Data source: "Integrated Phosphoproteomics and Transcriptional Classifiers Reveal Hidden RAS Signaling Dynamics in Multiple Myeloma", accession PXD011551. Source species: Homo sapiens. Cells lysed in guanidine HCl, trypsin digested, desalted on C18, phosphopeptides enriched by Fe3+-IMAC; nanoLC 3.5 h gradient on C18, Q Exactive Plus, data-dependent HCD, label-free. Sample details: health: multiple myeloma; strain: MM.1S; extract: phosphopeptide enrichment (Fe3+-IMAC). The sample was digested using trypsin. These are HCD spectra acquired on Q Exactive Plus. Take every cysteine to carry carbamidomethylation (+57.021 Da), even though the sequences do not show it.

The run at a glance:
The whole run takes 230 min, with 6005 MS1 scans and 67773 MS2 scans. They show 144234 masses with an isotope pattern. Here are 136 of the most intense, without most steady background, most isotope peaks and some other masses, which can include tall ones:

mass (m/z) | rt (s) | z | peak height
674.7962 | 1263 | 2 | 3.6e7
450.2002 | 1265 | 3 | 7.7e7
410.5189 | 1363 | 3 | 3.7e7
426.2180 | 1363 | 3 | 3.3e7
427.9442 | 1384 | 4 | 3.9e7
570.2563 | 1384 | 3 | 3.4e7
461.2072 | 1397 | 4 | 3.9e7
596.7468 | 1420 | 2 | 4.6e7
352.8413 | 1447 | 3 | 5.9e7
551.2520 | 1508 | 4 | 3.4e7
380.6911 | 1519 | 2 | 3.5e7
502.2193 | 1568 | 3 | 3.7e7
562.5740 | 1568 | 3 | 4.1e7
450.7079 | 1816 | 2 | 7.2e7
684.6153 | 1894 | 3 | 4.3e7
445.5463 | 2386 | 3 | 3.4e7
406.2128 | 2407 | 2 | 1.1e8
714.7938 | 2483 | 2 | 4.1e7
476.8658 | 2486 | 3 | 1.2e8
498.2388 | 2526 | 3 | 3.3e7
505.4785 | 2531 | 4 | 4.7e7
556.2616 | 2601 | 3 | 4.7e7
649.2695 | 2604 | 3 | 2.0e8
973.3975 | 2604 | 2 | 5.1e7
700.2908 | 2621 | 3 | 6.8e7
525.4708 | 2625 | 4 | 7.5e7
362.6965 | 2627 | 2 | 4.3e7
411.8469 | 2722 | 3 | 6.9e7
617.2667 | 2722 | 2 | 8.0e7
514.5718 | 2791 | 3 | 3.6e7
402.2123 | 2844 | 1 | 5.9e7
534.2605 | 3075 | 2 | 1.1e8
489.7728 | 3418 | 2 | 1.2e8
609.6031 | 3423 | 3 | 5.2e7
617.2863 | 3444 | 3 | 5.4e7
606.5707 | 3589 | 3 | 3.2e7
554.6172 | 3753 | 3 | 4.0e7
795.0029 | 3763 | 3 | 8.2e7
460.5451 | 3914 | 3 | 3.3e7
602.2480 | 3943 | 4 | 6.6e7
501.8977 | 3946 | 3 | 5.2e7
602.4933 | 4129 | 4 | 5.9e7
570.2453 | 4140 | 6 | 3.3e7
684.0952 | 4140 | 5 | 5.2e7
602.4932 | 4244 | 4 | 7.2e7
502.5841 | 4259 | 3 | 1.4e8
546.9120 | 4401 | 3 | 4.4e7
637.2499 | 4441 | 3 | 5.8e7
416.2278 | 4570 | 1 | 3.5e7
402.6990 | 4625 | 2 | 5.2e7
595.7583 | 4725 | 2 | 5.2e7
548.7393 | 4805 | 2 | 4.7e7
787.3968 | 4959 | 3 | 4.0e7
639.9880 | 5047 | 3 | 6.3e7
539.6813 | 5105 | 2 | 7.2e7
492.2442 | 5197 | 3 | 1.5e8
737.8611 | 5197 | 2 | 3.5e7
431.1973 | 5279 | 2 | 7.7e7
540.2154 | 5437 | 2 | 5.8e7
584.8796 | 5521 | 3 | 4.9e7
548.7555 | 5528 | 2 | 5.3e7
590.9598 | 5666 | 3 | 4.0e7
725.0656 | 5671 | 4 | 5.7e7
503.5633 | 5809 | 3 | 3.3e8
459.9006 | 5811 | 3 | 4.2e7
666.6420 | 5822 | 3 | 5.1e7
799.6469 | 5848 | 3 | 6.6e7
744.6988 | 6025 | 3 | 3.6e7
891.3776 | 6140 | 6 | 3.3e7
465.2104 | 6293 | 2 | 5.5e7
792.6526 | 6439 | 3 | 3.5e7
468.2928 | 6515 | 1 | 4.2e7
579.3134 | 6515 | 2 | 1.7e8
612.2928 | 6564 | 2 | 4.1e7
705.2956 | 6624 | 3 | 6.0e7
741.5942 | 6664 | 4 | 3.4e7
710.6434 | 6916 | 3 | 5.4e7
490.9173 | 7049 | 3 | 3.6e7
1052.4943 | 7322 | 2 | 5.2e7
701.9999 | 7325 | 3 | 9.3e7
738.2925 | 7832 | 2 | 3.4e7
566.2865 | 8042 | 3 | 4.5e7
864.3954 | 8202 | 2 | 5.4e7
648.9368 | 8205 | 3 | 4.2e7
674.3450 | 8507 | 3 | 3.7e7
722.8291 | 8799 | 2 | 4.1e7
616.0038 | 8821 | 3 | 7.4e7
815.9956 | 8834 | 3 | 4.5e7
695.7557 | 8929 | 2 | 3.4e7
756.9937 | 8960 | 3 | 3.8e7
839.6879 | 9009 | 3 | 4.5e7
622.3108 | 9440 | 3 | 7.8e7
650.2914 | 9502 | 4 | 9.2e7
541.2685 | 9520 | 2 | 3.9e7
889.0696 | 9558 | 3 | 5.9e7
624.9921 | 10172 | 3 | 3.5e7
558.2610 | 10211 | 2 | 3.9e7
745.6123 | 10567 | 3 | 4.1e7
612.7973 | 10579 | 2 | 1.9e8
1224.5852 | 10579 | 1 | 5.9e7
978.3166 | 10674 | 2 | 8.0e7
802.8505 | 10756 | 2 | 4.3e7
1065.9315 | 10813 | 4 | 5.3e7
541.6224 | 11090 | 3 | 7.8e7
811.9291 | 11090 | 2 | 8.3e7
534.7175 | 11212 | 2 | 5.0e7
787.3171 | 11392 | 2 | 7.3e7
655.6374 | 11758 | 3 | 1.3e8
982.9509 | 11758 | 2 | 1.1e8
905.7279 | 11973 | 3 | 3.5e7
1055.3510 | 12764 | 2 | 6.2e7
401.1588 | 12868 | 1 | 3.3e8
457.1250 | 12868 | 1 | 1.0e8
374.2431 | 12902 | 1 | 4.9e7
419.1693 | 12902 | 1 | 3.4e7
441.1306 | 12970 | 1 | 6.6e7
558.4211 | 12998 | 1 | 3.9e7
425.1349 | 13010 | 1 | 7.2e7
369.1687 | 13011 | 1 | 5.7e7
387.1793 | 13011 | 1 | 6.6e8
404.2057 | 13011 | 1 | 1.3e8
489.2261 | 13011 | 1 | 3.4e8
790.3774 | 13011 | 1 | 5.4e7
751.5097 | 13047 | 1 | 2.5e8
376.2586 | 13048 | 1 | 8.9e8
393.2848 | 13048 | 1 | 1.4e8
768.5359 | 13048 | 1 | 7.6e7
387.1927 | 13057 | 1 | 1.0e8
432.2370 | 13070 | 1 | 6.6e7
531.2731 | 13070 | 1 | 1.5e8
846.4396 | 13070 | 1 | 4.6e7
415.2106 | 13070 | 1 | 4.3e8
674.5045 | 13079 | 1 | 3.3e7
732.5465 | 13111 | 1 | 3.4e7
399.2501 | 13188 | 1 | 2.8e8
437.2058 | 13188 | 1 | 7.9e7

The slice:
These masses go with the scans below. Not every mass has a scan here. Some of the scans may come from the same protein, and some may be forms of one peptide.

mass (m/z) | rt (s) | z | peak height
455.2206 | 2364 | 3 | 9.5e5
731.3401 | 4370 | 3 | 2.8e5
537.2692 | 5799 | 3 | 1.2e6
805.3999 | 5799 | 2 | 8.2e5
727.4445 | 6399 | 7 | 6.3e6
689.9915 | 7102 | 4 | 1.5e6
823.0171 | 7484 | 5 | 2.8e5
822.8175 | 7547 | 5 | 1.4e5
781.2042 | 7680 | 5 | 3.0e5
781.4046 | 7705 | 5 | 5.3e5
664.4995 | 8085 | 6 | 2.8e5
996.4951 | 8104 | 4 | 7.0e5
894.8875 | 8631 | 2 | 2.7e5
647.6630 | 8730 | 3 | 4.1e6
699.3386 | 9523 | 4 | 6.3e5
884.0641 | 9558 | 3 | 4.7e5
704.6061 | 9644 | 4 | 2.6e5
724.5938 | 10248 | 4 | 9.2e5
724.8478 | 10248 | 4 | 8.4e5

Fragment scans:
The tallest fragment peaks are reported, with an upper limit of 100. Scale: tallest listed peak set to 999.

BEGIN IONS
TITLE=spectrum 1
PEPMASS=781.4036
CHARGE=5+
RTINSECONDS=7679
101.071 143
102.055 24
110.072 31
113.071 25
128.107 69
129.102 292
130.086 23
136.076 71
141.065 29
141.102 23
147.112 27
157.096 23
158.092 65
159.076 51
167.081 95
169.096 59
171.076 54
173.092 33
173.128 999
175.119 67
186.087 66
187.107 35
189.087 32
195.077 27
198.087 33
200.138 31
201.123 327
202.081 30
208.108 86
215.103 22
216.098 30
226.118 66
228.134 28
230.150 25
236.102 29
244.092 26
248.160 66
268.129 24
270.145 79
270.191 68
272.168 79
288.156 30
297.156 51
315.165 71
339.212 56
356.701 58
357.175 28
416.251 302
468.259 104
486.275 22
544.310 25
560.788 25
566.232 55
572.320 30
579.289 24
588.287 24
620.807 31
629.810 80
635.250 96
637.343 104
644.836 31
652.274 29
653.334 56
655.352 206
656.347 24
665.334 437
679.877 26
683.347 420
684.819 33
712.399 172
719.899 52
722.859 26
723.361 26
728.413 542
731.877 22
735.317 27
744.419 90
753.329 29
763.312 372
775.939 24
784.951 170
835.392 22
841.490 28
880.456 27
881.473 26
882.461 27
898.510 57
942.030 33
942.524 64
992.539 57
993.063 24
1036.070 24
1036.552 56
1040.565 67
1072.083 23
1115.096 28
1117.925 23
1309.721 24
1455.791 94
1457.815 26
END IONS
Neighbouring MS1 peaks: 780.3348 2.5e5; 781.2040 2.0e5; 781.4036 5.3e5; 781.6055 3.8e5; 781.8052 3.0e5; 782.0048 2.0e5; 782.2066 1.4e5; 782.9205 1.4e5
Best hit: TVSS(ph)PPTSPRPGSAATVSASTSNIIPPRHQKPAGAPATK as its M+1 isotope
How sure: less likely, 30%
Runners-up: TVSSPPTS(ph)PRPGSAATVSASTSNIIPPRHQKPAGAPATK as its M+1 isotope, less likely, 30%; TVSSPPTSPRPGS(ph)AATVSASTSNIIPPRHQKPAGAPATK as its M+1 isotope, less likely, 10%
These differ only in where the modification sits.
Source protein: Signal recognition particle subunit SRP72 (SRP72, O76094), if the peptide is right
Peak annotations for the first candidate: 101.07 [Imm-Q], 110.07 [Imm-H], 129.10 [y_1-18], 130.09 [y_1-17], 141.07 [int. SA-18], 141.10 [int. PA-28], 147.11 [y_1], 159.08 [int. SA], 169.10 [int. PA], 171.08 [int. TS-18], 173.09 [int. AT], 173.13 [a_2], 187.11 [int. VS], 189.09 [int. TS], 198.09 [int. GSA-18], 200.14 [int. NI-28], 201.12 [b_2], 202.08 [int. SN], 216.10 [int. GSA], 226.12 [int. PAG], 228.13 [int. NI], 230.15 [y_2-18], 248.16 [y_2], 270.15 [b_3-18], 288.16 [b_3], 297.16 [int. PAGA], 315.17 [int. SNI], 356.70 [y_8^2], 357.18 [b_4-98], 416.25 [y_4], 544.31 [y_6], 679.88 [y_13^2], 712.40 [y_8], 719.90 [y_14-17^2], 728.41 [y_14^2], 744.42 [int. PPRHQK], 775.94 [y_15-18^2], 784.95 [y_15^2], 841.49 [y_16^2], 898.51 [y_17^2], 942.03 [y_18^2], 942.52 [y_18^2 13C], 992.54 [y_19^2], 1036.07 [y_20^2], 1115.10 [y_22^2], 1455.79 [y_14]

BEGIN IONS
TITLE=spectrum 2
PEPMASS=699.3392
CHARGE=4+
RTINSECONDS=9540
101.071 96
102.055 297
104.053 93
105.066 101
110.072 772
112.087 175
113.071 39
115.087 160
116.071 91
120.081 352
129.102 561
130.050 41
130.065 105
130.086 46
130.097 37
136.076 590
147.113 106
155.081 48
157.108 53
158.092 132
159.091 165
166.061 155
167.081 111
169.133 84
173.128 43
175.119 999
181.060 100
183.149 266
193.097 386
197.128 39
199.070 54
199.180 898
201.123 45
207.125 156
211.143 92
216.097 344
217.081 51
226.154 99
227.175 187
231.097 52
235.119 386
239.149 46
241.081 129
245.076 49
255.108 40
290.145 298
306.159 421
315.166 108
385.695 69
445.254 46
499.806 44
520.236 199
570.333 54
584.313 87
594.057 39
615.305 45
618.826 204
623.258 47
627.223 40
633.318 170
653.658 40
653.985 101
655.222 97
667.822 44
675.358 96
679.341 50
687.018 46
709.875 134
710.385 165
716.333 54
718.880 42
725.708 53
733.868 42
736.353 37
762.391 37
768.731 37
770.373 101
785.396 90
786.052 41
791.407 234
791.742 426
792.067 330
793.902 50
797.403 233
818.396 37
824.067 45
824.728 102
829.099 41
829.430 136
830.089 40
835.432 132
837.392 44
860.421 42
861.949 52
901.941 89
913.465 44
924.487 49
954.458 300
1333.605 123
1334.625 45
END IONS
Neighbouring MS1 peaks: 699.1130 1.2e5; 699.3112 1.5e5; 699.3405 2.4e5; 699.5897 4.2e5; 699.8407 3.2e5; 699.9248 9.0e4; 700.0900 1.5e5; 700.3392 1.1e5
Best hit: LLS(ph)QVVRPQESRSLS(ph)PSHLTEDR
How sure: about even, 60%
Runners-up: LLS(ph)QVVRPQESRS(ph)LSPSHLTEDR, less likely, 15%; LLS(ph)QVVRPQES(ph)RSLSPSHLTEDR, less likely, 10%
These differ only in where the modification sits.
Source protein: Zinc finger CCCH domain-containing protein 13 (ZC3H13, Q5T200)
Peak annotations for the first candidate: 101.07 [Imm-Q], 102.06 [Imm-E], 110.07 [Imm-H], 112.09 [Imm-R-17], 157.11 [y_1-18], 158.09 [y_1-17], 175.12 [y_1], 199.18 [a_2], 227.18 [b_2], 290.15 [y_2], 385.70 [y_6^2], 520.24 [y_4], 615.31 [y_5-18], 633.32 [y_5], 733.87 [y_13-98^2], 770.37 [y_6], 954.46 [y_8]

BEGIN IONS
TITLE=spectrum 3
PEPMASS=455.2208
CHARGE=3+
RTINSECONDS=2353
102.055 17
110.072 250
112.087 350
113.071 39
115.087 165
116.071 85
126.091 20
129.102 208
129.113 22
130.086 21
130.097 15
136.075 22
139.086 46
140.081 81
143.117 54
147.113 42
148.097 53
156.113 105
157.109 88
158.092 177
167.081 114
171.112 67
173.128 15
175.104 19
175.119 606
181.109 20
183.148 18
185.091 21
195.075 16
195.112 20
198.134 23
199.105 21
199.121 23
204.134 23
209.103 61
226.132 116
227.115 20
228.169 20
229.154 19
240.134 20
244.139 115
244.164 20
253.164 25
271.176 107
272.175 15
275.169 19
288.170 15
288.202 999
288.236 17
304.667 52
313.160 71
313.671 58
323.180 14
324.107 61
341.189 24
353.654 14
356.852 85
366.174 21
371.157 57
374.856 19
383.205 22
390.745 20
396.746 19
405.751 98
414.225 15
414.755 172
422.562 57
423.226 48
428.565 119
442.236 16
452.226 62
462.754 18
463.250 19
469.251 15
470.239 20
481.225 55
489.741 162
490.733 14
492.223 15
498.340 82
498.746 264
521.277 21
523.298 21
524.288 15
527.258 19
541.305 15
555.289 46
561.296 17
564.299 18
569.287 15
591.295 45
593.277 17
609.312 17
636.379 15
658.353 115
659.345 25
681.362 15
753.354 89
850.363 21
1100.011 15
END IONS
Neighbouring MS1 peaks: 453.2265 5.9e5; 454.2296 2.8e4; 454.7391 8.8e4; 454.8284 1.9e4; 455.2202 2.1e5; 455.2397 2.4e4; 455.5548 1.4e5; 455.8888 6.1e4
Best hit: RS(ph)PERPTGDLR
How sure: almost certain, 99%
Source protein: Zinc finger CCCH domain-containing protein 13 (ZC3H13, Q5T200)
Peak annotations: 102.06 [Imm-E], 112.09 [Imm-R-17], 129.11 [a_1], 157.11 [y_1-18], 158.09 [y_1-17], 175.12 [y_1], 226.13 [b_2-98], 271.18 [y_2-17], 288.20 [y_2], 304.67 [b_5-98^2], 323.18 [b_3-98], 324.11 [b_2], 353.65 [b_5^2], 371.16 [int. PTGD], 383.21 [int. PER], 422.56 [precursor-98^3], 442.24 [y_4-18], 452.23 [b_4-98], 463.25 [y_8-18^2], 489.74 [b_9-98^2], 555.29 [y_10-98^2], 561.30 [y_5], 658.35 [y_6]

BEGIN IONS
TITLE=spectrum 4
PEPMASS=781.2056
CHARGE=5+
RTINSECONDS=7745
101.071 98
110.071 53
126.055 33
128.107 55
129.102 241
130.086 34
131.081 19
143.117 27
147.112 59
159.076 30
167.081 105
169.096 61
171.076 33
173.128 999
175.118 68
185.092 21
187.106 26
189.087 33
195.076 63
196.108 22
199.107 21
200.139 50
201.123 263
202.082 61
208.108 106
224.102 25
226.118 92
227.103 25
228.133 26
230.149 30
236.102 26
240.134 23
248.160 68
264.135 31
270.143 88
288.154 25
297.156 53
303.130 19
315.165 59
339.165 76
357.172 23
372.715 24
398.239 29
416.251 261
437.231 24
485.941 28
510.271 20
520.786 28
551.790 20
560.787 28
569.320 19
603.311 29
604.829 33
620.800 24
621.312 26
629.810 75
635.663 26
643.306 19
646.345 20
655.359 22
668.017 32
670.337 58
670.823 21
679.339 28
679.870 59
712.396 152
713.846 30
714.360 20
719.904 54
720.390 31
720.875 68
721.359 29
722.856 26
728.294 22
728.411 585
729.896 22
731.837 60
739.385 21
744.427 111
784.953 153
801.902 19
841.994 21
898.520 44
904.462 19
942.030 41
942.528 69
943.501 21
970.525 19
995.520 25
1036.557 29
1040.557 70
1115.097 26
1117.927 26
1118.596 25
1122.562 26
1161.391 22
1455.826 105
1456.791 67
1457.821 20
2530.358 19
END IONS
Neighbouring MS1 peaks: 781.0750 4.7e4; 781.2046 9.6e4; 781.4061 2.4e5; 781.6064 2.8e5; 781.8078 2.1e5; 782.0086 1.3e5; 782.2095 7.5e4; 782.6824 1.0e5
Best hit: TVSSPPTS(ph)PRPGSAATVSASTSNIIPPRHQKPAGAPATK
How sure: about even, 50%
Runners-up: TVSSPPTSPRPGS(ph)AATVSASTSNIIPPRHQKPAGAPATK, less likely, 15%; TVSSPPTSPRPGSAAT(ph)VSASTSNIIPPRHQKPAGAPATK, less likely, 5%; TVSS(ph)PPTSPRPGSAATVSASTSNIIPPRHQKPAGAPATK, less likely, 5%
These differ only in where the modification sits.
Source protein: Signal recognition particle subunit SRP72 (SRP72, O76094), if the peptide is right
Peak annotations for the first candidate: 101.07 [Imm-Q], 110.07 [Imm-H], 129.10 [y_1-18], 130.09 [y_1-17], 131.08 [int. SA-28], 147.11 [y_1], 159.08 [int. SA], 167.08 [int. SP-18], 169.10 [int. PA], 171.08 [int. ST-18], 173.13 [a_2], 185.09 [int. SP], 187.11 [int. VS], 189.09 [int. ST], 199.11 [int. PT], 200.14 [int. NI-28], 201.12 [b_2], 202.08 [int. SN], 226.12 [int. PAG], 228.13 [int. NI], 230.15 [y_2-18], 240.13 [int. APA], 248.16 [y_2], 270.14 [b_3-18], 288.15 [b_3], 297.16 [int. PAGA], 303.13 [int. TSN], 315.17 [int. SNI], 357.17 [b_4-18], 398.24 [y_4-18], 416.25 [y_4], 485.94 [y_14^3], 670.34 [b_7], 712.40 [y_8], 719.90 [y_14-17^2], 728.41 [y_14^2], 744.43 [int. PPRHQK], 784.95 [y_15^2], 898.52 [y_17^2], 942.03 [y_18^2], 942.53 [y_18^2 13C], 1115.10 [y_22^2], 1455.83 [y_14]

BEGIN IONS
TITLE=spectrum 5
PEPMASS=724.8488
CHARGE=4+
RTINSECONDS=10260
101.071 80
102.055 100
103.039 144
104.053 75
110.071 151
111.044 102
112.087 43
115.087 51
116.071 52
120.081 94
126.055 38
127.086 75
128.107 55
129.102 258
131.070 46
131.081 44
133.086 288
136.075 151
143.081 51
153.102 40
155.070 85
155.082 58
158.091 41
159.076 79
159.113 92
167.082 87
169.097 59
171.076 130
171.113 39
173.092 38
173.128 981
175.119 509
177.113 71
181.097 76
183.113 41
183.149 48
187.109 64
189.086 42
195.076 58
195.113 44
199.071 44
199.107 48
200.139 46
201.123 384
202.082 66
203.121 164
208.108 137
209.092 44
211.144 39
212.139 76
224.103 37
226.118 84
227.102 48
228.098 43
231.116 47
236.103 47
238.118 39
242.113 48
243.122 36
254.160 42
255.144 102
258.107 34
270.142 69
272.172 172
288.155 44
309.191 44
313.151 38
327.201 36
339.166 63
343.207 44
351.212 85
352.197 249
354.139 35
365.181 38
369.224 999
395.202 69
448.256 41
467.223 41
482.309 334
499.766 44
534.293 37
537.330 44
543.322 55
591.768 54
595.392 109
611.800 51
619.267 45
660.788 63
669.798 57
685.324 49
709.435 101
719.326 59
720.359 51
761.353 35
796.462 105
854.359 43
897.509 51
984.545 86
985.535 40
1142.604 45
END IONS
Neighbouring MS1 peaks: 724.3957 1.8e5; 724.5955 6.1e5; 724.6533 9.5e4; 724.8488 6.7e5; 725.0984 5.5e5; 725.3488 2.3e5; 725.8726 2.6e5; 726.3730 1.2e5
Best hit: TVSS(ph)PPTS(ph)PRPGSAATVSASTSNIIPPR as its M+1 isotope
How sure: less likely, 35%
Runners-up: TVSS(ph)PPTSPRPGS(ph)AATVSASTSNIIPPR as its M+1 isotope, less likely, 15%; TVSSPPTS(ph)PRPGS(ph)AATVSASTSNIIPPR as its M+1 isotope, less likely, 10%; TVSS(ph)PPTSPRPGSAAT(ph)VSASTSNIIPPR as its M+1 isotope, less likely, 5%
These differ only in where the modification sits.
Source protein: Signal recognition particle subunit SRP72 (SRP72, O76094), if the peptide is right
Peak annotations for the first candidate: 112.09 [Imm-R-17], 115.09 [int. AA-28], 127.09 [int. PG-28], 131.08 [int. SA-28], 143.08 [int. AA], 155.08 [int. PG], 158.09 [y_1-17], 159.08 [int. SA], 159.11 [int. VS-28], 169.10 [int. VS-18], 171.08 [int. ST-18], 171.11 [int. PT-28], 173.09 [int. AT], 173.13 [a_2], 175.12 [y_1], 181.10 [int. PT-18], 183.11 [b_2-18], 183.15 [int. IP-28], 187.11 [int. VS], 189.09 [int. ST], 195.11 [int. PP], 199.11 [int. PT], 201.12 [b_2], 202.08 [int. SN], 211.14 [int. IP], 224.10 [int. PGS-18], 242.11 [int. PGS], 254.16 [y_2-18], 255.14 [y_2-17], 270.14 [b_3-18], 272.17 [y_2], 288.16 [b_3], 313.15 [int. PGSA], 351.21 [y_3-18], 352.20 [y_3-17], 369.22 [y_3], 482.31 [y_4], 595.39 [y_5], 709.44 [y_6], 796.46 [y_7], 897.51 [y_8], 984.55 [y_9], 1142.60 [y_11]

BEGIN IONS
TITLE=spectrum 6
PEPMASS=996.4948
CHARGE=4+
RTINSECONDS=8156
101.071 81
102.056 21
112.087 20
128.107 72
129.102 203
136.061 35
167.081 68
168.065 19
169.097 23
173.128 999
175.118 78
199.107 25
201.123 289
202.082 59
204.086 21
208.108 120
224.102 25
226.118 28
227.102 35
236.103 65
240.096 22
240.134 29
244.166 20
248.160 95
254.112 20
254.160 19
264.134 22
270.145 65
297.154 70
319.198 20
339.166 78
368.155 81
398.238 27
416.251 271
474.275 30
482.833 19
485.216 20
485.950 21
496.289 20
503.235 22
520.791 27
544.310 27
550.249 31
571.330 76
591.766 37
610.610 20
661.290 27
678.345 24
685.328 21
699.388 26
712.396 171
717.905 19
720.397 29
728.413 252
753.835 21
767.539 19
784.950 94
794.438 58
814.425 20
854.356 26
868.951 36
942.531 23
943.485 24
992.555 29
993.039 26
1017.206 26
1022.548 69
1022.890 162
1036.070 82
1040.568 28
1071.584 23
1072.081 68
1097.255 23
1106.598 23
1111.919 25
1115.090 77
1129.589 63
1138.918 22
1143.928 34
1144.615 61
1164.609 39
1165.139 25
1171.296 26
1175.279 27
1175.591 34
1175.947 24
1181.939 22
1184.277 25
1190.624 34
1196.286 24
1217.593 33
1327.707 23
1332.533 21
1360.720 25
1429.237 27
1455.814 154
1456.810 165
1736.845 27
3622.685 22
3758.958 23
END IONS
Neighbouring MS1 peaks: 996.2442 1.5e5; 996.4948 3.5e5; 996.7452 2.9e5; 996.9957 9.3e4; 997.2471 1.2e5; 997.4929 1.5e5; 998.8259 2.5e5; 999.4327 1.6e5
Best hit: TVSS(ph)PPTS(ph)PRPGSAATVSASTSNIIPPRHQKPAGAPATK as its M+1 isotope
How sure: less likely, 15%
Runners-up: TVS(ph)SPPTS(ph)PRPGSAATVSASTSNIIPPRHQKPAGAPATK as its M+1 isotope, less likely, 15%; TVS(ph)S(ph)PPTSPRPGSAATVSASTSNIIPPRHQKPAGAPATK as its M+1 isotope, less likely, 15%; TVSSPPTS(ph)PRPGS(ph)AATVSASTSNIIPPRHQKPAGAPATK as its M+1 isotope, less likely, 5%
These differ only in where the modification sits.
Source protein: Signal recognition particle subunit SRP72 (SRP72, O76094), if the peptide is right
Peak annotations for the first candidate: 101.07 [Imm-Q], 112.09 [Imm-R-17], 129.10 [y_1-18], 169.10 [int. PA], 173.13 [a_2], 199.11 [int. PT], 201.12 [b_2], 202.08 [int. SN], 226.12 [int. PAG], 240.13 [int. APA], 248.16 [y_2], 254.16 [int. PR], 270.15 [b_3-18], 297.15 [int. PAGA], 319.20 [y_3], 398.24 [y_4-18], 416.25 [y_4], 485.95 [y_14^3], 544.31 [y_6], 712.40 [y_8], 728.41 [y_14^2], 784.95 [y_15^2], 992.56 [y_19^2], 1022.55 [y_31^3], 1022.89 [y_31^3 13C], 1036.07 [y_20^2], 1071.58 [y_21^2], 1072.08 [y_21^2 13C], 1106.60 [y_22-17^2], 1111.92 [y_33^3], 1115.09 [y_22^2], 1455.81 [y_14], 1456.81 [y_14 13C]

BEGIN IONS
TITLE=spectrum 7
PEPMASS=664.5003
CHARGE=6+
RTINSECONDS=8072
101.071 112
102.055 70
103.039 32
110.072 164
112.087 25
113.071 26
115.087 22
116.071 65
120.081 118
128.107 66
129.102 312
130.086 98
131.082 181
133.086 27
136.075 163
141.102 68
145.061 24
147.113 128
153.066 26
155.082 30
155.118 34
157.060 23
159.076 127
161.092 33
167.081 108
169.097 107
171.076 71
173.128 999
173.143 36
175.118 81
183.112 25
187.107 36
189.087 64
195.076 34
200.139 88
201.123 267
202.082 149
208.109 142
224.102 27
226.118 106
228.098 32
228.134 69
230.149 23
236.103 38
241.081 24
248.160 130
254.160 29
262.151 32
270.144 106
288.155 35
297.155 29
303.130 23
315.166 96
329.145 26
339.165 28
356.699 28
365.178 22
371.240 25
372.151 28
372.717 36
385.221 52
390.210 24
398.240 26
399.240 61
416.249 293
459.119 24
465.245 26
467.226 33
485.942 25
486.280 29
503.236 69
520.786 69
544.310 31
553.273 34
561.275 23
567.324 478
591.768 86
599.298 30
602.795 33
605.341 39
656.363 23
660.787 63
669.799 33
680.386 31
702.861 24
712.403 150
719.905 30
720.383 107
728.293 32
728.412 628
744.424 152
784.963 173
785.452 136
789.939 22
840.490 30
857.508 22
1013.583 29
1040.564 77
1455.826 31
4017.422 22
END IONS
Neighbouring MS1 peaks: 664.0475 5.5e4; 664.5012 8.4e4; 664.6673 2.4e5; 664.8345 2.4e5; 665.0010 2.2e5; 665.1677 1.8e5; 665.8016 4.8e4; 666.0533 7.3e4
Best hit: TVSS(ph)PPTS(ph)PRPGSAATVSASTSNIIPPRHQKPAGAPATK
How sure: less likely, 10%
Runners-up: TVSSPPTS(ph)PRPGSAATVS(ph)ASTSNIIPPRHQKPAGAPATK, less likely, 5%; TVSSPPTS(ph)PRPGSAATVSASTS(ph)NIIPPRHQKPAGAPATK, less likely, 5%; TVSSPPTS(ph)PRPGSAATVSAS(ph)TSNIIPPRHQKPAGAPATK, less likely, 5%
These differ only in where the modification sits.
Source protein: Signal recognition particle subunit SRP72 (SRP72, O76094), if the peptide is right
Peak annotations for the first candidate: 101.07 [Imm-Q], 110.07 [Imm-H], 112.09 [Imm-R-17], 116.07 [y_2-17^2], 129.10 [y_1-18], 130.09 [y_1-17], 131.08 [int. SA-28], 141.10 [int. PA-28], 145.06 [int. GS], 147.11 [y_1], 155.08 [int. PG], 159.08 [int. SA], 161.09 [int. ST-28], 169.10 [int. PA], 171.08 [int. ST-18], 173.13 [a_2], 183.11 [b_2-18], 187.11 [int. VS], 189.09 [int. ST], 200.14 [int. NI-28], 201.12 [b_2], 202.08 [int. SN], 226.12 [int. PAG], 228.13 [int. NI], 230.15 [y_2-18], 248.16 [y_2], 254.16 [int. PR], 270.14 [b_3-18], 288.16 [b_3], 297.16 [int. PAGA], 303.13 [int. TSN], 315.17 [int. SNI], 356.70 [y_8^2], 398.24 [y_4-18], 416.25 [y_4], 465.25 [int. PAGAPA], 485.94 [y_14^3], 486.28 [y_14^3 13C], 544.31 [y_6], 712.40 [y_8], 719.91 [y_14-17^2], 728.41 [y_14^2], 744.42 [int. PPRHQK], 784.96 [y_15^2], 840.49 [y_9], 1455.83 [y_14]

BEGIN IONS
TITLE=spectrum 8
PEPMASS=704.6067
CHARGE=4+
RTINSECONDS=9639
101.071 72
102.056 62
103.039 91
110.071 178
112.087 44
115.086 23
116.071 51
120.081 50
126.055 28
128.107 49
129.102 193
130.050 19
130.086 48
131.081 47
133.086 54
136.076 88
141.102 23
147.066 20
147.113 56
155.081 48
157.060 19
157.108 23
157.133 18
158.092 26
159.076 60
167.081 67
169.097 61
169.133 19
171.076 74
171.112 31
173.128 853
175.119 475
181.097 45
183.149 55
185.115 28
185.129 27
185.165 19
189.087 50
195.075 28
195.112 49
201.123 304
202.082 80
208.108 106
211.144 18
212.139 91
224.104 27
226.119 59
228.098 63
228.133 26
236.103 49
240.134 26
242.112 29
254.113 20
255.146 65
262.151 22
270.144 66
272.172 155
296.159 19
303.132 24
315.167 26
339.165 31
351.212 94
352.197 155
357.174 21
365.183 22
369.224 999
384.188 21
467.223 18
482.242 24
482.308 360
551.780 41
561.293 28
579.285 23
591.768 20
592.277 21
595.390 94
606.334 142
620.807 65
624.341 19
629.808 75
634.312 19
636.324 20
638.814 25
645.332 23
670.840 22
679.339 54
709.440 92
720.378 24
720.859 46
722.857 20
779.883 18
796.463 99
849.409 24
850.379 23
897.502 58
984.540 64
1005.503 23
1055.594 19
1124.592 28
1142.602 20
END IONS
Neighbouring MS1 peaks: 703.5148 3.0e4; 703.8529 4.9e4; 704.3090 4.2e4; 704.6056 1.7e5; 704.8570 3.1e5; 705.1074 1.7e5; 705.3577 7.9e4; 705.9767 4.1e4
Best hit: TVSS(ph)PPTSPRPGSAATVSASTSNIIPPR
How sure: less likely, 30%
Runners-up: TVS(ph)SPPTSPRPGSAATVSASTSNIIPPR, less likely, 15%; TVSSPPTS(ph)PRPGSAATVSASTSNIIPPR, less likely, 15%; TVSSPPTSPRPGS(ph)AATVSASTSNIIPPR, less likely, 10%
These differ only in where the modification sits.
Source protein: Signal recognition particle subunit SRP72 (SRP72, O76094), if the peptide is right
Peak annotations for the first candidate: 112.09 [Imm-R-17], 131.08 [int. SA-28], 155.08 [int. PG], 157.11 [y_1-18], 158.09 [y_1-17], 159.08 [int. SA], 171.08 [int. TS-18], 173.13 [a_2], 175.12 [y_1], 183.15 [int. IP-28], 185.12 [y_3^2], 189.09 [int. TS], 195.11 [int. PP], 201.12 [b_2], 202.08 [int. SN], 211.14 [int. IP], 224.10 [int. PGS-18], 228.13 [int. NI], 242.11 [int. PGS], 255.15 [y_2-17], 270.14 [b_3-18], 272.17 [y_2], 296.16 [int. PPT], 303.13 [int. TSN], 315.17 [int. SNI], 351.21 [y_3-18], 352.20 [y_3-17], 357.17 [b_4-98], 369.22 [y_3], 384.19 [int. PGSAA], 482.31 [y_4], 595.39 [y_5], 679.34 [y_27^4], 709.44 [y_6], 796.46 [y_7], 897.50 [y_8], 984.54 [y_9], 1055.59 [y_10], 1124.59 [y_11-18], 1142.60 [y_11]

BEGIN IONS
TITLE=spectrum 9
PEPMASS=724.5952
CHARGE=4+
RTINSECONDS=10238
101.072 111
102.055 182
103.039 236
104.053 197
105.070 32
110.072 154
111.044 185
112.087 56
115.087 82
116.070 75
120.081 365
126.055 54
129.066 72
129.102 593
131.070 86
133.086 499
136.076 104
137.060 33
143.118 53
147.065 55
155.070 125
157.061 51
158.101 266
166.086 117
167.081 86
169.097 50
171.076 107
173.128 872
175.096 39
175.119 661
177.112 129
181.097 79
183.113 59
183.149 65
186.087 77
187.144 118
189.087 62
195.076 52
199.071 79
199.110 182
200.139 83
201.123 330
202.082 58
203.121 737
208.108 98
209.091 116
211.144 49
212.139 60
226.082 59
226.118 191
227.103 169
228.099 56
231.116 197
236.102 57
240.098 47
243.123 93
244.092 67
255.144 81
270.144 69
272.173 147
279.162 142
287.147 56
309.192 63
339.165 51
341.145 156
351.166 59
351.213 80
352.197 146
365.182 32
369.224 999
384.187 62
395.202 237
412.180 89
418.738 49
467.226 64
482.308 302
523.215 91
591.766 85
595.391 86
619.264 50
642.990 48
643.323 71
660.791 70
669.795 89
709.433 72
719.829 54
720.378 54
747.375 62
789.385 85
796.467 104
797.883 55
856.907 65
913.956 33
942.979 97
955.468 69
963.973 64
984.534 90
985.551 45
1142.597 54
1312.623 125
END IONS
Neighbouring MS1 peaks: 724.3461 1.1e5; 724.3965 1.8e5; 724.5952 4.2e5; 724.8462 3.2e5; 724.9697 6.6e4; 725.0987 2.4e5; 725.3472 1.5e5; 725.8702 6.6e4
Best hit: TVSS(ph)PPTS(ph)PRPGSAATVSASTSNIIPPR
How sure: less likely, 20%
Runners-up: TVS(ph)S(ph)PPTSPRPGSAATVSASTSNIIPPR, less likely, 10%; TVS(ph)SPPTS(ph)PRPGSAATVSASTSNIIPPR, less likely, 10%; TVSS(ph)PPTSPRPGS(ph)AATVSASTSNIIPPR, less likely, 10%
These differ only in where the modification sits.
Source protein: Signal recognition particle subunit SRP72 (SRP72, O76094), if the peptide is right
Peak annotations for the first candidate: 112.09 [Imm-R-17], 173.13 [a_2], 175.12 [y_1], 183.11 [b_2-18], 201.12 [b_2], 255.14 [y_2-17], 270.14 [b_3-18], 272.17 [y_2], 351.21 [y_3-18], 352.20 [y_3-17], 369.22 [y_3], 384.19 [int. PGSAA], 482.31 [y_4], 595.39 [y_5], 709.43 [y_6], 796.47 [y_7]

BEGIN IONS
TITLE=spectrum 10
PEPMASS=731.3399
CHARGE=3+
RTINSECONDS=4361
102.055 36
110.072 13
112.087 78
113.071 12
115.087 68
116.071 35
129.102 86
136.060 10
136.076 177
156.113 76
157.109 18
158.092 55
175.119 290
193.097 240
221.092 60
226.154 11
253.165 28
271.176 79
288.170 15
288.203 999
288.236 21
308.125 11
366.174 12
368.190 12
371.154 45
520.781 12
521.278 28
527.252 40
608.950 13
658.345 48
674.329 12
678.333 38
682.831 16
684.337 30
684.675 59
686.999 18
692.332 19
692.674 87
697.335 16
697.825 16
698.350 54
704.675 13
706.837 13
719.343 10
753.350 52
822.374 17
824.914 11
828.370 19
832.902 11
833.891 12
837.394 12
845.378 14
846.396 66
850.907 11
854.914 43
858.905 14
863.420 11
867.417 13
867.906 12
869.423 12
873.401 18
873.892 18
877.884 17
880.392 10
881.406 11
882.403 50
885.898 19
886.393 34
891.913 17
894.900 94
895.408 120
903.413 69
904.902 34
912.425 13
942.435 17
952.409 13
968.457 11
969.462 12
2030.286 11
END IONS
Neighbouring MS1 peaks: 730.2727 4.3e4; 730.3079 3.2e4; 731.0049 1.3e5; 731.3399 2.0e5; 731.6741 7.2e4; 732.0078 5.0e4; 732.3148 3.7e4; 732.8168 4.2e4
Best hit: GYSSNYRRS(ph)PERPTGDLR as its M+1 isotope
How sure: more likely than not, 80%
Runners-up: GYSS(ph)NYRRSPERPTGDLR as its M+1 isotope, less likely, 5%
These differ only in where the modification sits.
Source protein: Zinc finger CCCH domain-containing protein 13 (ZC3H13, Q5T200)
Peak annotations for the first candidate: 102.06 [Imm-E], 112.09 [Imm-R-17], 136.08 [Imm-Y], 157.11 [y_1-18], 158.09 [y_1-17], 175.12 [y_1], 193.10 [a_2], 221.09 [b_2], 271.18 [y_2-17], 288.20 [y_2], 308.13 [b_3], 371.15 [int. PTGD], 520.78 [y_9^2], 521.28 [y_9^2 13C], 527.25 [b_9-98^2], 658.35 [y_6], 698.35 [precursor-98^3], 828.37 [b_7], 832.90 [y_13-18^2], 885.90 [b_15-18^2], 886.39 [b_15-17^2], 894.90 [b_15^2], 895.41 [b_15^2 13C], 903.41 [b_16-98^2], 942.44 [y_15^2], 952.41 [b_16^2]

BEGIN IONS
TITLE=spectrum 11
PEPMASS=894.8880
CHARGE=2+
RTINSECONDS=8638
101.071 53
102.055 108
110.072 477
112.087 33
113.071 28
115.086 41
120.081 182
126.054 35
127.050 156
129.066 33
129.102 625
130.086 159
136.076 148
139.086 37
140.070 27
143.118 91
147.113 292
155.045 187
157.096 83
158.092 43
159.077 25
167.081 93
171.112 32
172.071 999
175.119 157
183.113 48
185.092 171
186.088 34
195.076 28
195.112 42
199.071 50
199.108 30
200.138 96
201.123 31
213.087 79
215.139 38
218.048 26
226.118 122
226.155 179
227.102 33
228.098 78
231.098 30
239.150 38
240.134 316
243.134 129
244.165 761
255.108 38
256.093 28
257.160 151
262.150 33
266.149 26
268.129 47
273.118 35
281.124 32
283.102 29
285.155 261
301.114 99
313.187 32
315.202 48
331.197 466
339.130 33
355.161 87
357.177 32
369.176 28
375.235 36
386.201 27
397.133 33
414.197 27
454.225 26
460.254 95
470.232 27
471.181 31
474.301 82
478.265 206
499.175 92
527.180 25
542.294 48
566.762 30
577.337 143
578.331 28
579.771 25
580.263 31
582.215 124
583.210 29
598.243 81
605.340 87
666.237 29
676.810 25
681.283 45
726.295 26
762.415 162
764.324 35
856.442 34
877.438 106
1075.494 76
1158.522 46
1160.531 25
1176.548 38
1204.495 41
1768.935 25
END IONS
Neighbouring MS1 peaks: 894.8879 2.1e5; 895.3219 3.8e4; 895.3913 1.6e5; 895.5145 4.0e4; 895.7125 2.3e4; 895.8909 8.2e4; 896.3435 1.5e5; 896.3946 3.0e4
Best hit: GNIETTS(ph)EDGQVFSPK
How sure: about even, 55%
Runners-up: GNIET(ph)TSEDGQVFSPK, less likely, 30%; GNIETT(ph)SEDGQVFSPK, less likely, 15%
These differ only in where the modification sits.
Source protein: Zinc finger CCCH domain-containing protein 13 (ZC3H13, Q5T200)
Peak annotations for the first candidate: 101.07 [Imm-Q], 102.06 [Imm-E], 120.08 [Imm-F], 129.10 [y_1-18], 130.09 [y_1-17], 147.11 [y_1], 155.05 [b_2-17], 157.10 [int. SP-28], 158.09 [int. GQ-28], 167.08 [int. SP-18], 172.07 [b_2], 185.09 [int. SP], 186.09 [int. GQ], 213.09 [int. ET-18], 215.14 [int. IE-28], 226.16 [y_2-18], 231.10 [int. ET], 243.13 [int. IE], 244.17 [y_2], 257.16 [a_3], 268.13 [b_3-17], 285.16 [b_3], 301.11 [int. DGQ], 313.19 [y_3-18], 331.20 [y_3], 357.18 [int. NIE], 386.20 [a_4], 414.20 [b_4], 460.25 [y_4-18], 478.27 [y_4], 577.34 [y_5], 762.42 [y_7], 877.44 [y_8], 1075.49 [y_10-98], 1176.55 [y_11-98]

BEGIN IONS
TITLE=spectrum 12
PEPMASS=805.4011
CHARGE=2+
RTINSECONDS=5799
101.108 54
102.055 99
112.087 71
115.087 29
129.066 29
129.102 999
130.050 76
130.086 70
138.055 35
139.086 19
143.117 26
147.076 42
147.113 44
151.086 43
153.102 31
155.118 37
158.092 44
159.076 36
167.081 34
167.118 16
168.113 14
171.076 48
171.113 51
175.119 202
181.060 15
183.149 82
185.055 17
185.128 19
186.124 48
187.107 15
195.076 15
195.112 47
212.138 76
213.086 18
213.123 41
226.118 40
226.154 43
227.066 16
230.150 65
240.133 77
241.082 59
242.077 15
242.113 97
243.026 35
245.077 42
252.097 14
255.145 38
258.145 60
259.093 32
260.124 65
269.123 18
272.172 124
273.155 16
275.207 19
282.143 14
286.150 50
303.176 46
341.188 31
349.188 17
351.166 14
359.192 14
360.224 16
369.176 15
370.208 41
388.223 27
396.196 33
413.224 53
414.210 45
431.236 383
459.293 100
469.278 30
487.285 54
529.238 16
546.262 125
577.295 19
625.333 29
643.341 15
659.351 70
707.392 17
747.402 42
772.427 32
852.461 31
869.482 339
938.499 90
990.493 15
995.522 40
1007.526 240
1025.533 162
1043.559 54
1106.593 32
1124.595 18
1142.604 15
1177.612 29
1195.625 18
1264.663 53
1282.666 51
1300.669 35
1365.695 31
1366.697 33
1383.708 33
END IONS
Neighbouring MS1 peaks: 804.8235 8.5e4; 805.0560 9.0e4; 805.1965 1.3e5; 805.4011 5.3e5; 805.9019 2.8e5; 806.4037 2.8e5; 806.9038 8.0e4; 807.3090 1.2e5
Best hit: KTSAVSS(ph)PLLDQQR
How sure: highly likely, 90%
Runners-up: KTSAVS(ph)SPLLDQQR, less likely, 10%
These differ only in where the modification sits.
Source protein: Zinc finger CCCH domain-containing protein 13 (ZC3H13, Q5T200)
Peak annotations for the first candidate: 101.11 [a_1], 112.09 [Imm-R-17], 158.09 [y_1-17], 175.12 [y_1], 212.14 [b_2-18], 213.12 [b_2-17], 230.15 [b_2], 240.13 [int. SAV-18], 242.11 [int. TSA-18], 258.15 [int. SAV], 260.12 [int. TSA], 286.15 [y_2-17], 303.18 [y_2], 359.19 [int. TSAV], 360.22 [a_4], 370.21 [b_4-18], 388.22 [b_4], 413.22 [y_3-18], 414.21 [y_3-17], 431.24 [y_3], 459.29 [a_5], 469.28 [b_5-18], 487.29 [b_5], 529.24 [y_4-17], 546.26 [y_4], 643.34 [b_7-98], 659.35 [y_5], 772.43 [y_6], 852.46 [y_7-17], 869.48 [y_7], 938.50 [y_8-98], 1025.53 [y_9-98], 1124.60 [y_10-98], 1282.67 [y_12-98], 1383.71 [y_13-98]

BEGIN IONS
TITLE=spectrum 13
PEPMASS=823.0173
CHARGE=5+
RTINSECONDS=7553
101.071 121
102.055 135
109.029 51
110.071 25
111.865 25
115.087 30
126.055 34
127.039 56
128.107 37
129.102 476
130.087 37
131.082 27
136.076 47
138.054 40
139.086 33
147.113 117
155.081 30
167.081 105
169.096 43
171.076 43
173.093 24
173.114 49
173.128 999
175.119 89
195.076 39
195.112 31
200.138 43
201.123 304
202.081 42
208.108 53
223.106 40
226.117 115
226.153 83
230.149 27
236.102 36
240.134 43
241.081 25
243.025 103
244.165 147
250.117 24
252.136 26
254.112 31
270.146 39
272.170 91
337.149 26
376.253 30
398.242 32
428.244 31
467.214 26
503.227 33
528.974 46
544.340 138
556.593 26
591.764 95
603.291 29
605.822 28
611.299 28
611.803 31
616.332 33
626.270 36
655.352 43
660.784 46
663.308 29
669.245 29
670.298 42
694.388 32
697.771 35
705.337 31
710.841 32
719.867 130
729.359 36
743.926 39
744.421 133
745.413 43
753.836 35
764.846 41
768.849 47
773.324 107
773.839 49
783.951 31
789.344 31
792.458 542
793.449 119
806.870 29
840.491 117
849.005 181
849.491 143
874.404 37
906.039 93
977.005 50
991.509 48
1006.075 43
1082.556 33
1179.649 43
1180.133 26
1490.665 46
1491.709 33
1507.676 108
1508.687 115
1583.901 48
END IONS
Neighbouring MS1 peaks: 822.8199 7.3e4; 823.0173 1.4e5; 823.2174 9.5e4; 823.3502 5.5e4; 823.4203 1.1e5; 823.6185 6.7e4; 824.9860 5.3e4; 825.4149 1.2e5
Best hit: unassigned

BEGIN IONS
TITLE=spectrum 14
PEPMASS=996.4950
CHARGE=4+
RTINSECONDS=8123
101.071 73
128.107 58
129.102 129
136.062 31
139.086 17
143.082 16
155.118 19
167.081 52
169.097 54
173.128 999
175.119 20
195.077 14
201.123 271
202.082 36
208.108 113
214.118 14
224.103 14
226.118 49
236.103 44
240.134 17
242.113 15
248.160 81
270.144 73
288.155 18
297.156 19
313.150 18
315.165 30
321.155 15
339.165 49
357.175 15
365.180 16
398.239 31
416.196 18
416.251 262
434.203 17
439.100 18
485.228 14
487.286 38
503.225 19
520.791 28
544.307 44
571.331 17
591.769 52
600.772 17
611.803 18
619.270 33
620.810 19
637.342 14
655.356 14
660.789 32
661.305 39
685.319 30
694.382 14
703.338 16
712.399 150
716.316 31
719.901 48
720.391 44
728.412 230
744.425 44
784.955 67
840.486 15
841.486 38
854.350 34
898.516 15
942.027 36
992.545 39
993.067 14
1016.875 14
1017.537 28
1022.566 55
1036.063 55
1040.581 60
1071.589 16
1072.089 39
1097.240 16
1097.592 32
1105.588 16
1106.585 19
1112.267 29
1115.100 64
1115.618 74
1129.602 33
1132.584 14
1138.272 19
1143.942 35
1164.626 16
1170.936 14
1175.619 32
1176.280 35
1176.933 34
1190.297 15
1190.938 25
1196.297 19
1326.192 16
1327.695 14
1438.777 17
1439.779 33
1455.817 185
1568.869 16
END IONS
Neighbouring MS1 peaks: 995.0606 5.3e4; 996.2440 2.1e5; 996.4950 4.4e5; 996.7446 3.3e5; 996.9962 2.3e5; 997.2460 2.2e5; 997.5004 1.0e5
Best hit: TVSS(ph)PPTS(ph)PRPGSAATVSASTSNIIPPRHQKPAGAPATK as its M+1 isotope
How sure: less likely, 35%
Runners-up: TVSS(ph)PPTSPRPGS(ph)AATVSASTSNIIPPRHQKPAGAPATK as its M+1 isotope, less likely, 15%; TVSSPPTS(ph)PRPGS(ph)AATVSASTSNIIPPRHQKPAGAPATK as its M+1 isotope, less likely, 10%; TVSS(ph)PPTSPRPGSAAT(ph)VSASTSNIIPPRHQKPAGAPATK as its M+1 isotope, less likely, 5%
These differ only in where the modification sits.
Source protein: Signal recognition particle subunit SRP72 (SRP72, O76094), if the peptide is right
Peak annotations for the first candidate: 101.07 [Imm-Q], 129.10 [y_1-18], 143.08 [int. AA], 169.10 [int. PA], 173.13 [a_2], 201.12 [b_2], 202.08 [int. SN], 224.10 [int. PGS-18], 226.12 [int. PAG], 240.13 [int. APA], 242.11 [int. PGS], 248.16 [y_2], 270.14 [b_3-18], 288.16 [b_3], 297.16 [int. PAGA], 313.15 [int. PGSA], 315.17 [int. SNI], 357.18 [b_4-98], 398.24 [y_4-18], 416.25 [y_4], 487.29 [y_5], 544.31 [y_6], 694.38 [y_8-18], 712.40 [y_8], 716.32 [int. PPTS(ph)PR], 719.90 [y_14-17^2], 728.41 [y_14^2], 744.43 [int. PPRHQK], 784.96 [y_15^2], 840.49 [y_9], 841.49 [y_16^2], 898.52 [y_17^2], 942.03 [y_18^2], 992.55 [y_19^2], 1022.57 [y_31^3], 1036.06 [y_20^2], 1071.59 [y_21^2], 1072.09 [y_21^2 13C], 1106.59 [y_22-17^2], 1115.10 [y_22^2], 1164.63 [y_23^2], 1438.78 [y_14-17], 1439.78 [y_14-17 13C], 1455.82 [y_14]

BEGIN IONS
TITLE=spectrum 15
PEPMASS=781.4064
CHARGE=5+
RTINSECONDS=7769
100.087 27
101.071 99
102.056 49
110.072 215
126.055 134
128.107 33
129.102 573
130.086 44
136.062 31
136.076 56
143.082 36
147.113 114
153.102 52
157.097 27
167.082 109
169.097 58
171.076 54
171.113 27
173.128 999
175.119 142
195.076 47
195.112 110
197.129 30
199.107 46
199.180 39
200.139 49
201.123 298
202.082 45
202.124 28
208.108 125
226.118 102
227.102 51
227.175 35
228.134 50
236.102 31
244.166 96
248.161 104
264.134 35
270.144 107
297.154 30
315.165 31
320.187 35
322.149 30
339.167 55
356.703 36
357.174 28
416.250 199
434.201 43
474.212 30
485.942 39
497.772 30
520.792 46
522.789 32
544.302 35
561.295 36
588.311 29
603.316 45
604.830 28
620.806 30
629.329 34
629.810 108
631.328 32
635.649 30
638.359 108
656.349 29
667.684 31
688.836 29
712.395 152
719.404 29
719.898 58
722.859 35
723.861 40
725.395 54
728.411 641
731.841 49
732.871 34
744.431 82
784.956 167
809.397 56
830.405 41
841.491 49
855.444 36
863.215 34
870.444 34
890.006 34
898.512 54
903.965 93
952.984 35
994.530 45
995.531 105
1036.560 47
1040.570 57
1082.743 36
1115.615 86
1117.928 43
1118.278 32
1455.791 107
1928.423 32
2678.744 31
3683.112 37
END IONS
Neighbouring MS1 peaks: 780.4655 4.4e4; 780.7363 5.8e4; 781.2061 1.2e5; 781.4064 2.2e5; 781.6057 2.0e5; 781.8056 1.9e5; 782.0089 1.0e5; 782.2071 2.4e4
Best hit: TVSSPPTS(ph)PRPGSAATVSASTSNIIPPRHQKPAGAPATK as its M+1 isotope
How sure: less likely, 20%
Runners-up: TVSS(ph)PPTSPRPGSAATVSASTSNIIPPRHQKPAGAPATK as its M+1 isotope, less likely, 20%; TVS(ph)SPPTSPRPGSAATVSASTSNIIPPRHQKPAGAPATK as its M+1 isotope, less likely, 15%; TVSSPPTSPRPGS(ph)AATVSASTSNIIPPRHQKPAGAPATK as its M+1 isotope, less likely, 5%
These differ only in where the modification sits.
Source protein: Signal recognition particle subunit SRP72 (SRP72, O76094), if the peptide is right
Peak annotations for the first candidate: 101.07 [Imm-Q], 110.07 [Imm-H], 129.10 [y_1-18], 130.09 [y_1-17], 143.08 [int. AA], 147.11 [y_1], 169.10 [int. PA], 171.11 [int. PT-28], 173.13 [a_2], 195.11 [int. PP], 199.11 [int. PT], 199.18 [int. II-28], 200.14 [int. NI-28], 201.12 [b_2], 202.08 [int. SN], 202.12 [b_2 13C], 226.12 [int. PAG], 227.18 [int. II], 228.13 [int. NI], 248.16 [y_2], 270.14 [b_3-18], 297.15 [int. PAGA], 315.17 [int. SNI], 356.70 [y_8^2], 357.17 [b_4-18], 416.25 [y_4], 485.94 [y_14^3], 544.30 [y_6], 712.40 [y_8], 719.40 [y_14-18^2], 719.90 [y_14-17^2], 728.41 [y_14^2], 784.96 [y_15^2], 841.49 [y_16^2], 890.01 [y_17-17^2], 898.51 [y_17^2], 1455.79 [y_14]

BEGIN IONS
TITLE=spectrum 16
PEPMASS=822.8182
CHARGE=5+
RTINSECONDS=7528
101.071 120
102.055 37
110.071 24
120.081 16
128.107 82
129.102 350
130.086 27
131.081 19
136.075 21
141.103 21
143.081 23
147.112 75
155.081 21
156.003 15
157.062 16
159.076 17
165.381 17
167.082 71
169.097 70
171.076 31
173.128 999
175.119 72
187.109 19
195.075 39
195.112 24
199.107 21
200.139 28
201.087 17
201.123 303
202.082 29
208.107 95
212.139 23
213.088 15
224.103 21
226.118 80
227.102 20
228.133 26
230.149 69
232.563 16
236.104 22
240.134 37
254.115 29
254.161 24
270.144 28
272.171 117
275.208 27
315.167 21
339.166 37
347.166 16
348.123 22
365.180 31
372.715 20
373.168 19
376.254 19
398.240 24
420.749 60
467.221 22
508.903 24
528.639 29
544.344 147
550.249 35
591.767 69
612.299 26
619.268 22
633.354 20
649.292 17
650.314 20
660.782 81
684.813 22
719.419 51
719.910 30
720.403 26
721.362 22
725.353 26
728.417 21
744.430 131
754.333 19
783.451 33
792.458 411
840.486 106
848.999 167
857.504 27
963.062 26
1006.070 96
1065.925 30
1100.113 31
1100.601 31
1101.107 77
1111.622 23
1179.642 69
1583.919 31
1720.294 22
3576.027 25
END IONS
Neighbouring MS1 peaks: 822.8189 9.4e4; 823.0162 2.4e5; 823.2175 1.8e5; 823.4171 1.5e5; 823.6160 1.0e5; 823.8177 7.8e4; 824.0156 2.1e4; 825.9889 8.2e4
Best hit: TVSS(ph)PPTS(ph)PRPGSAATVSASTSNIIPPRHQKPAGAPATKK
How sure: less likely, 20%
Runners-up: TVS(ph)S(ph)PPTSPRPGSAATVSASTSNIIPPRHQKPAGAPATKK, less likely, 10%; TVS(ph)SPPTS(ph)PRPGSAATVSASTSNIIPPRHQKPAGAPATKK, less likely, 10%; TVSS(ph)PPTSPRPGSAATVS(ph)ASTSNIIPPRHQKPAGAPATKK, less likely, 5%
These differ only in where the modification sits.
Source protein: Signal recognition particle subunit SRP72 (SRP72, O76094), if the peptide is right
Peak annotations for the first candidate: 101.07 [Imm-Q], 110.07 [Imm-H], 129.10 [y_1-18], 130.09 [y_1-17], 131.08 [int. SA-28], 141.10 [int. PA-28], 143.08 [int. AA], 147.11 [y_1], 155.08 [int. PG], 159.08 [int. SA], 169.10 [int. PA], 173.13 [a_2], 187.11 [int. VS], 195.11 [int. PP], 199.11 [int. PT], 200.14 [int. NI-28], 201.12 [b_2], 202.08 [int. SN], 212.14 [int. TK-18], 226.12 [int. PAG], 228.13 [int. NI], 230.15 [int. TK], 240.13 [int. APA], 254.16 [int. PR], 270.14 [b_3-18], 275.21 [y_2], 315.17 [int. SNI], 376.25 [y_3], 398.24 [int. PATK], 420.75 [y_9^2], 528.64 [y_15^3], 544.34 [y_5], 783.45 [y_15-18^2], 792.46 [y_15^2], 840.49 [y_9], 849.00 [y_16^2], 1006.07 [y_19^2], 1100.11 [y_21^2], 1583.92 [y_15]

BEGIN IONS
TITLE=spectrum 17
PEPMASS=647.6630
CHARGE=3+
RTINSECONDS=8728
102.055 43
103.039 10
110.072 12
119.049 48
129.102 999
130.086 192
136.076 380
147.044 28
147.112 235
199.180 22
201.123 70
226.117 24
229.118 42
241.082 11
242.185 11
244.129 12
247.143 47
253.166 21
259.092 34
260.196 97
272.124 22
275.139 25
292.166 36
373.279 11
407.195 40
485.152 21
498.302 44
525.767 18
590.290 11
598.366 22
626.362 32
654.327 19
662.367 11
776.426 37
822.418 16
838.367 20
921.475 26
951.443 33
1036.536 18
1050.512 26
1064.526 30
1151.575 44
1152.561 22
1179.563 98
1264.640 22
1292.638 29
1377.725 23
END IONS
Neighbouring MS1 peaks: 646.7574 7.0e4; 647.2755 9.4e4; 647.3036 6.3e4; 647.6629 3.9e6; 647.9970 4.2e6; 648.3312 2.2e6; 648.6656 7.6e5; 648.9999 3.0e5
Best hit: KTSAVSS(ph)PLLDQQRNSK as its M+2 isotope
How sure: less likely, 15%
Runners-up: SETDGNVHPLDKKEMLK, less likely, 15%; KTSAVS(ph)SPLLDQQRNSK as its M+2 isotope, less likely, 10%; KTS(ph)AVSSPLLDQQRNSK as its M+2 isotope, less likely, 5%
Source protein: Zinc finger CCCH domain-containing protein 13 (ZC3H13, Q5T200), if the peptide is right
Peak annotations for the first candidate: 129.10 [y_1-18], 130.09 [y_1-17], 147.11 [y_1], 590.29 [b_11^2], 654.33 [b_12^2], 838.37 [b_8], 951.44 [b_9], 1036.54 [a_10], 1064.53 [b_10], 1151.58 [a_11], 1179.56 [b_11]

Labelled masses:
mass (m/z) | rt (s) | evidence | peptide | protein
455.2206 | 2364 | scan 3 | RS(ph)PERPTGDLR | ZC3H13
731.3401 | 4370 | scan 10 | GYSSNYRRS(ph)PERPTGDLR as its M+1 isotope (site uncertain) | ZC3H13
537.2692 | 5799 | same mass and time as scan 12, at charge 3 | KTSAVSS(ph)PLLDQQR (site uncertain) | ZC3H13
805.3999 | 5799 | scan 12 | KTSAVSS(ph)PLLDQQR (site uncertain) | ZC3H13
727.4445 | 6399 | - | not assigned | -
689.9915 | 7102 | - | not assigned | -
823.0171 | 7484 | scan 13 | not assigned | -
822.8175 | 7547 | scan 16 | TVSS(ph)PPTS(ph)PRPGSAATVSASTSNIIPPRHQKPAGAPATKK (only a guess) | SRP72, if the peptide is right
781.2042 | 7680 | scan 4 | TVSSPPTS(ph)PRPGSAATVSASTSNIIPPRHQKPAGAPATK (uncertain) | SRP72, if the peptide is right
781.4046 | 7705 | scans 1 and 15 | TVSS(ph)PPTSPRPGSAATVSASTSNIIPPRHQKPAGAPATK as its M+1 isotope (only a guess) | SRP72, if the peptide is right
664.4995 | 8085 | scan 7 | TVSS(ph)PPTS(ph)PRPGSAATVSASTSNIIPPRHQKPAGAPATK (only a guess) | SRP72, if the peptide is right
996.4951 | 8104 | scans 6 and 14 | TVSS(ph)PPTS(ph)PRPGSAATVSASTSNIIPPRHQKPAGAPATK as its M+1 isotope (only a guess) | SRP72, if the peptide is right
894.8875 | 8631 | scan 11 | GNIETTS(ph)EDGQVFSPK (site uncertain) | ZC3H13
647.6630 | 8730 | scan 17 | KTSAVSS(ph)PLLDQQRNSK as its M+2 isotope (only a guess) | ZC3H13, if the peptide is right
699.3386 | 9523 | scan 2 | LLS(ph)QVVRPQESRSLS(ph)PSHLTEDR (site uncertain) | ZC3H13
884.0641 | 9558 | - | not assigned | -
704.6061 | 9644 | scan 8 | TVSS(ph)PPTSPRPGSAATVSASTSNIIPPR (only a guess) | SRP72, if the peptide is right
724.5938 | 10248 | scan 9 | TVSS(ph)PPTS(ph)PRPGSAATVSASTSNIIPPR (only a guess) | SRP72, if the peptide is right
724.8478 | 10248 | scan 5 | TVSS(ph)PPTS(ph)PRPGSAATVSASTSNIIPPR as its M+1 isotope (only a guess) | SRP72, if the peptide is right

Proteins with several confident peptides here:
- Scans 2, 3, 10, 11 and 12: 5 peptides of Zinc finger CCCH domain-containing protein 13 (ZC3H13, Q5T200). These scans cover residues 69-86, 236-249, 863-885 and 980-995 of its 1668 residues. Scan 17 may belong here too.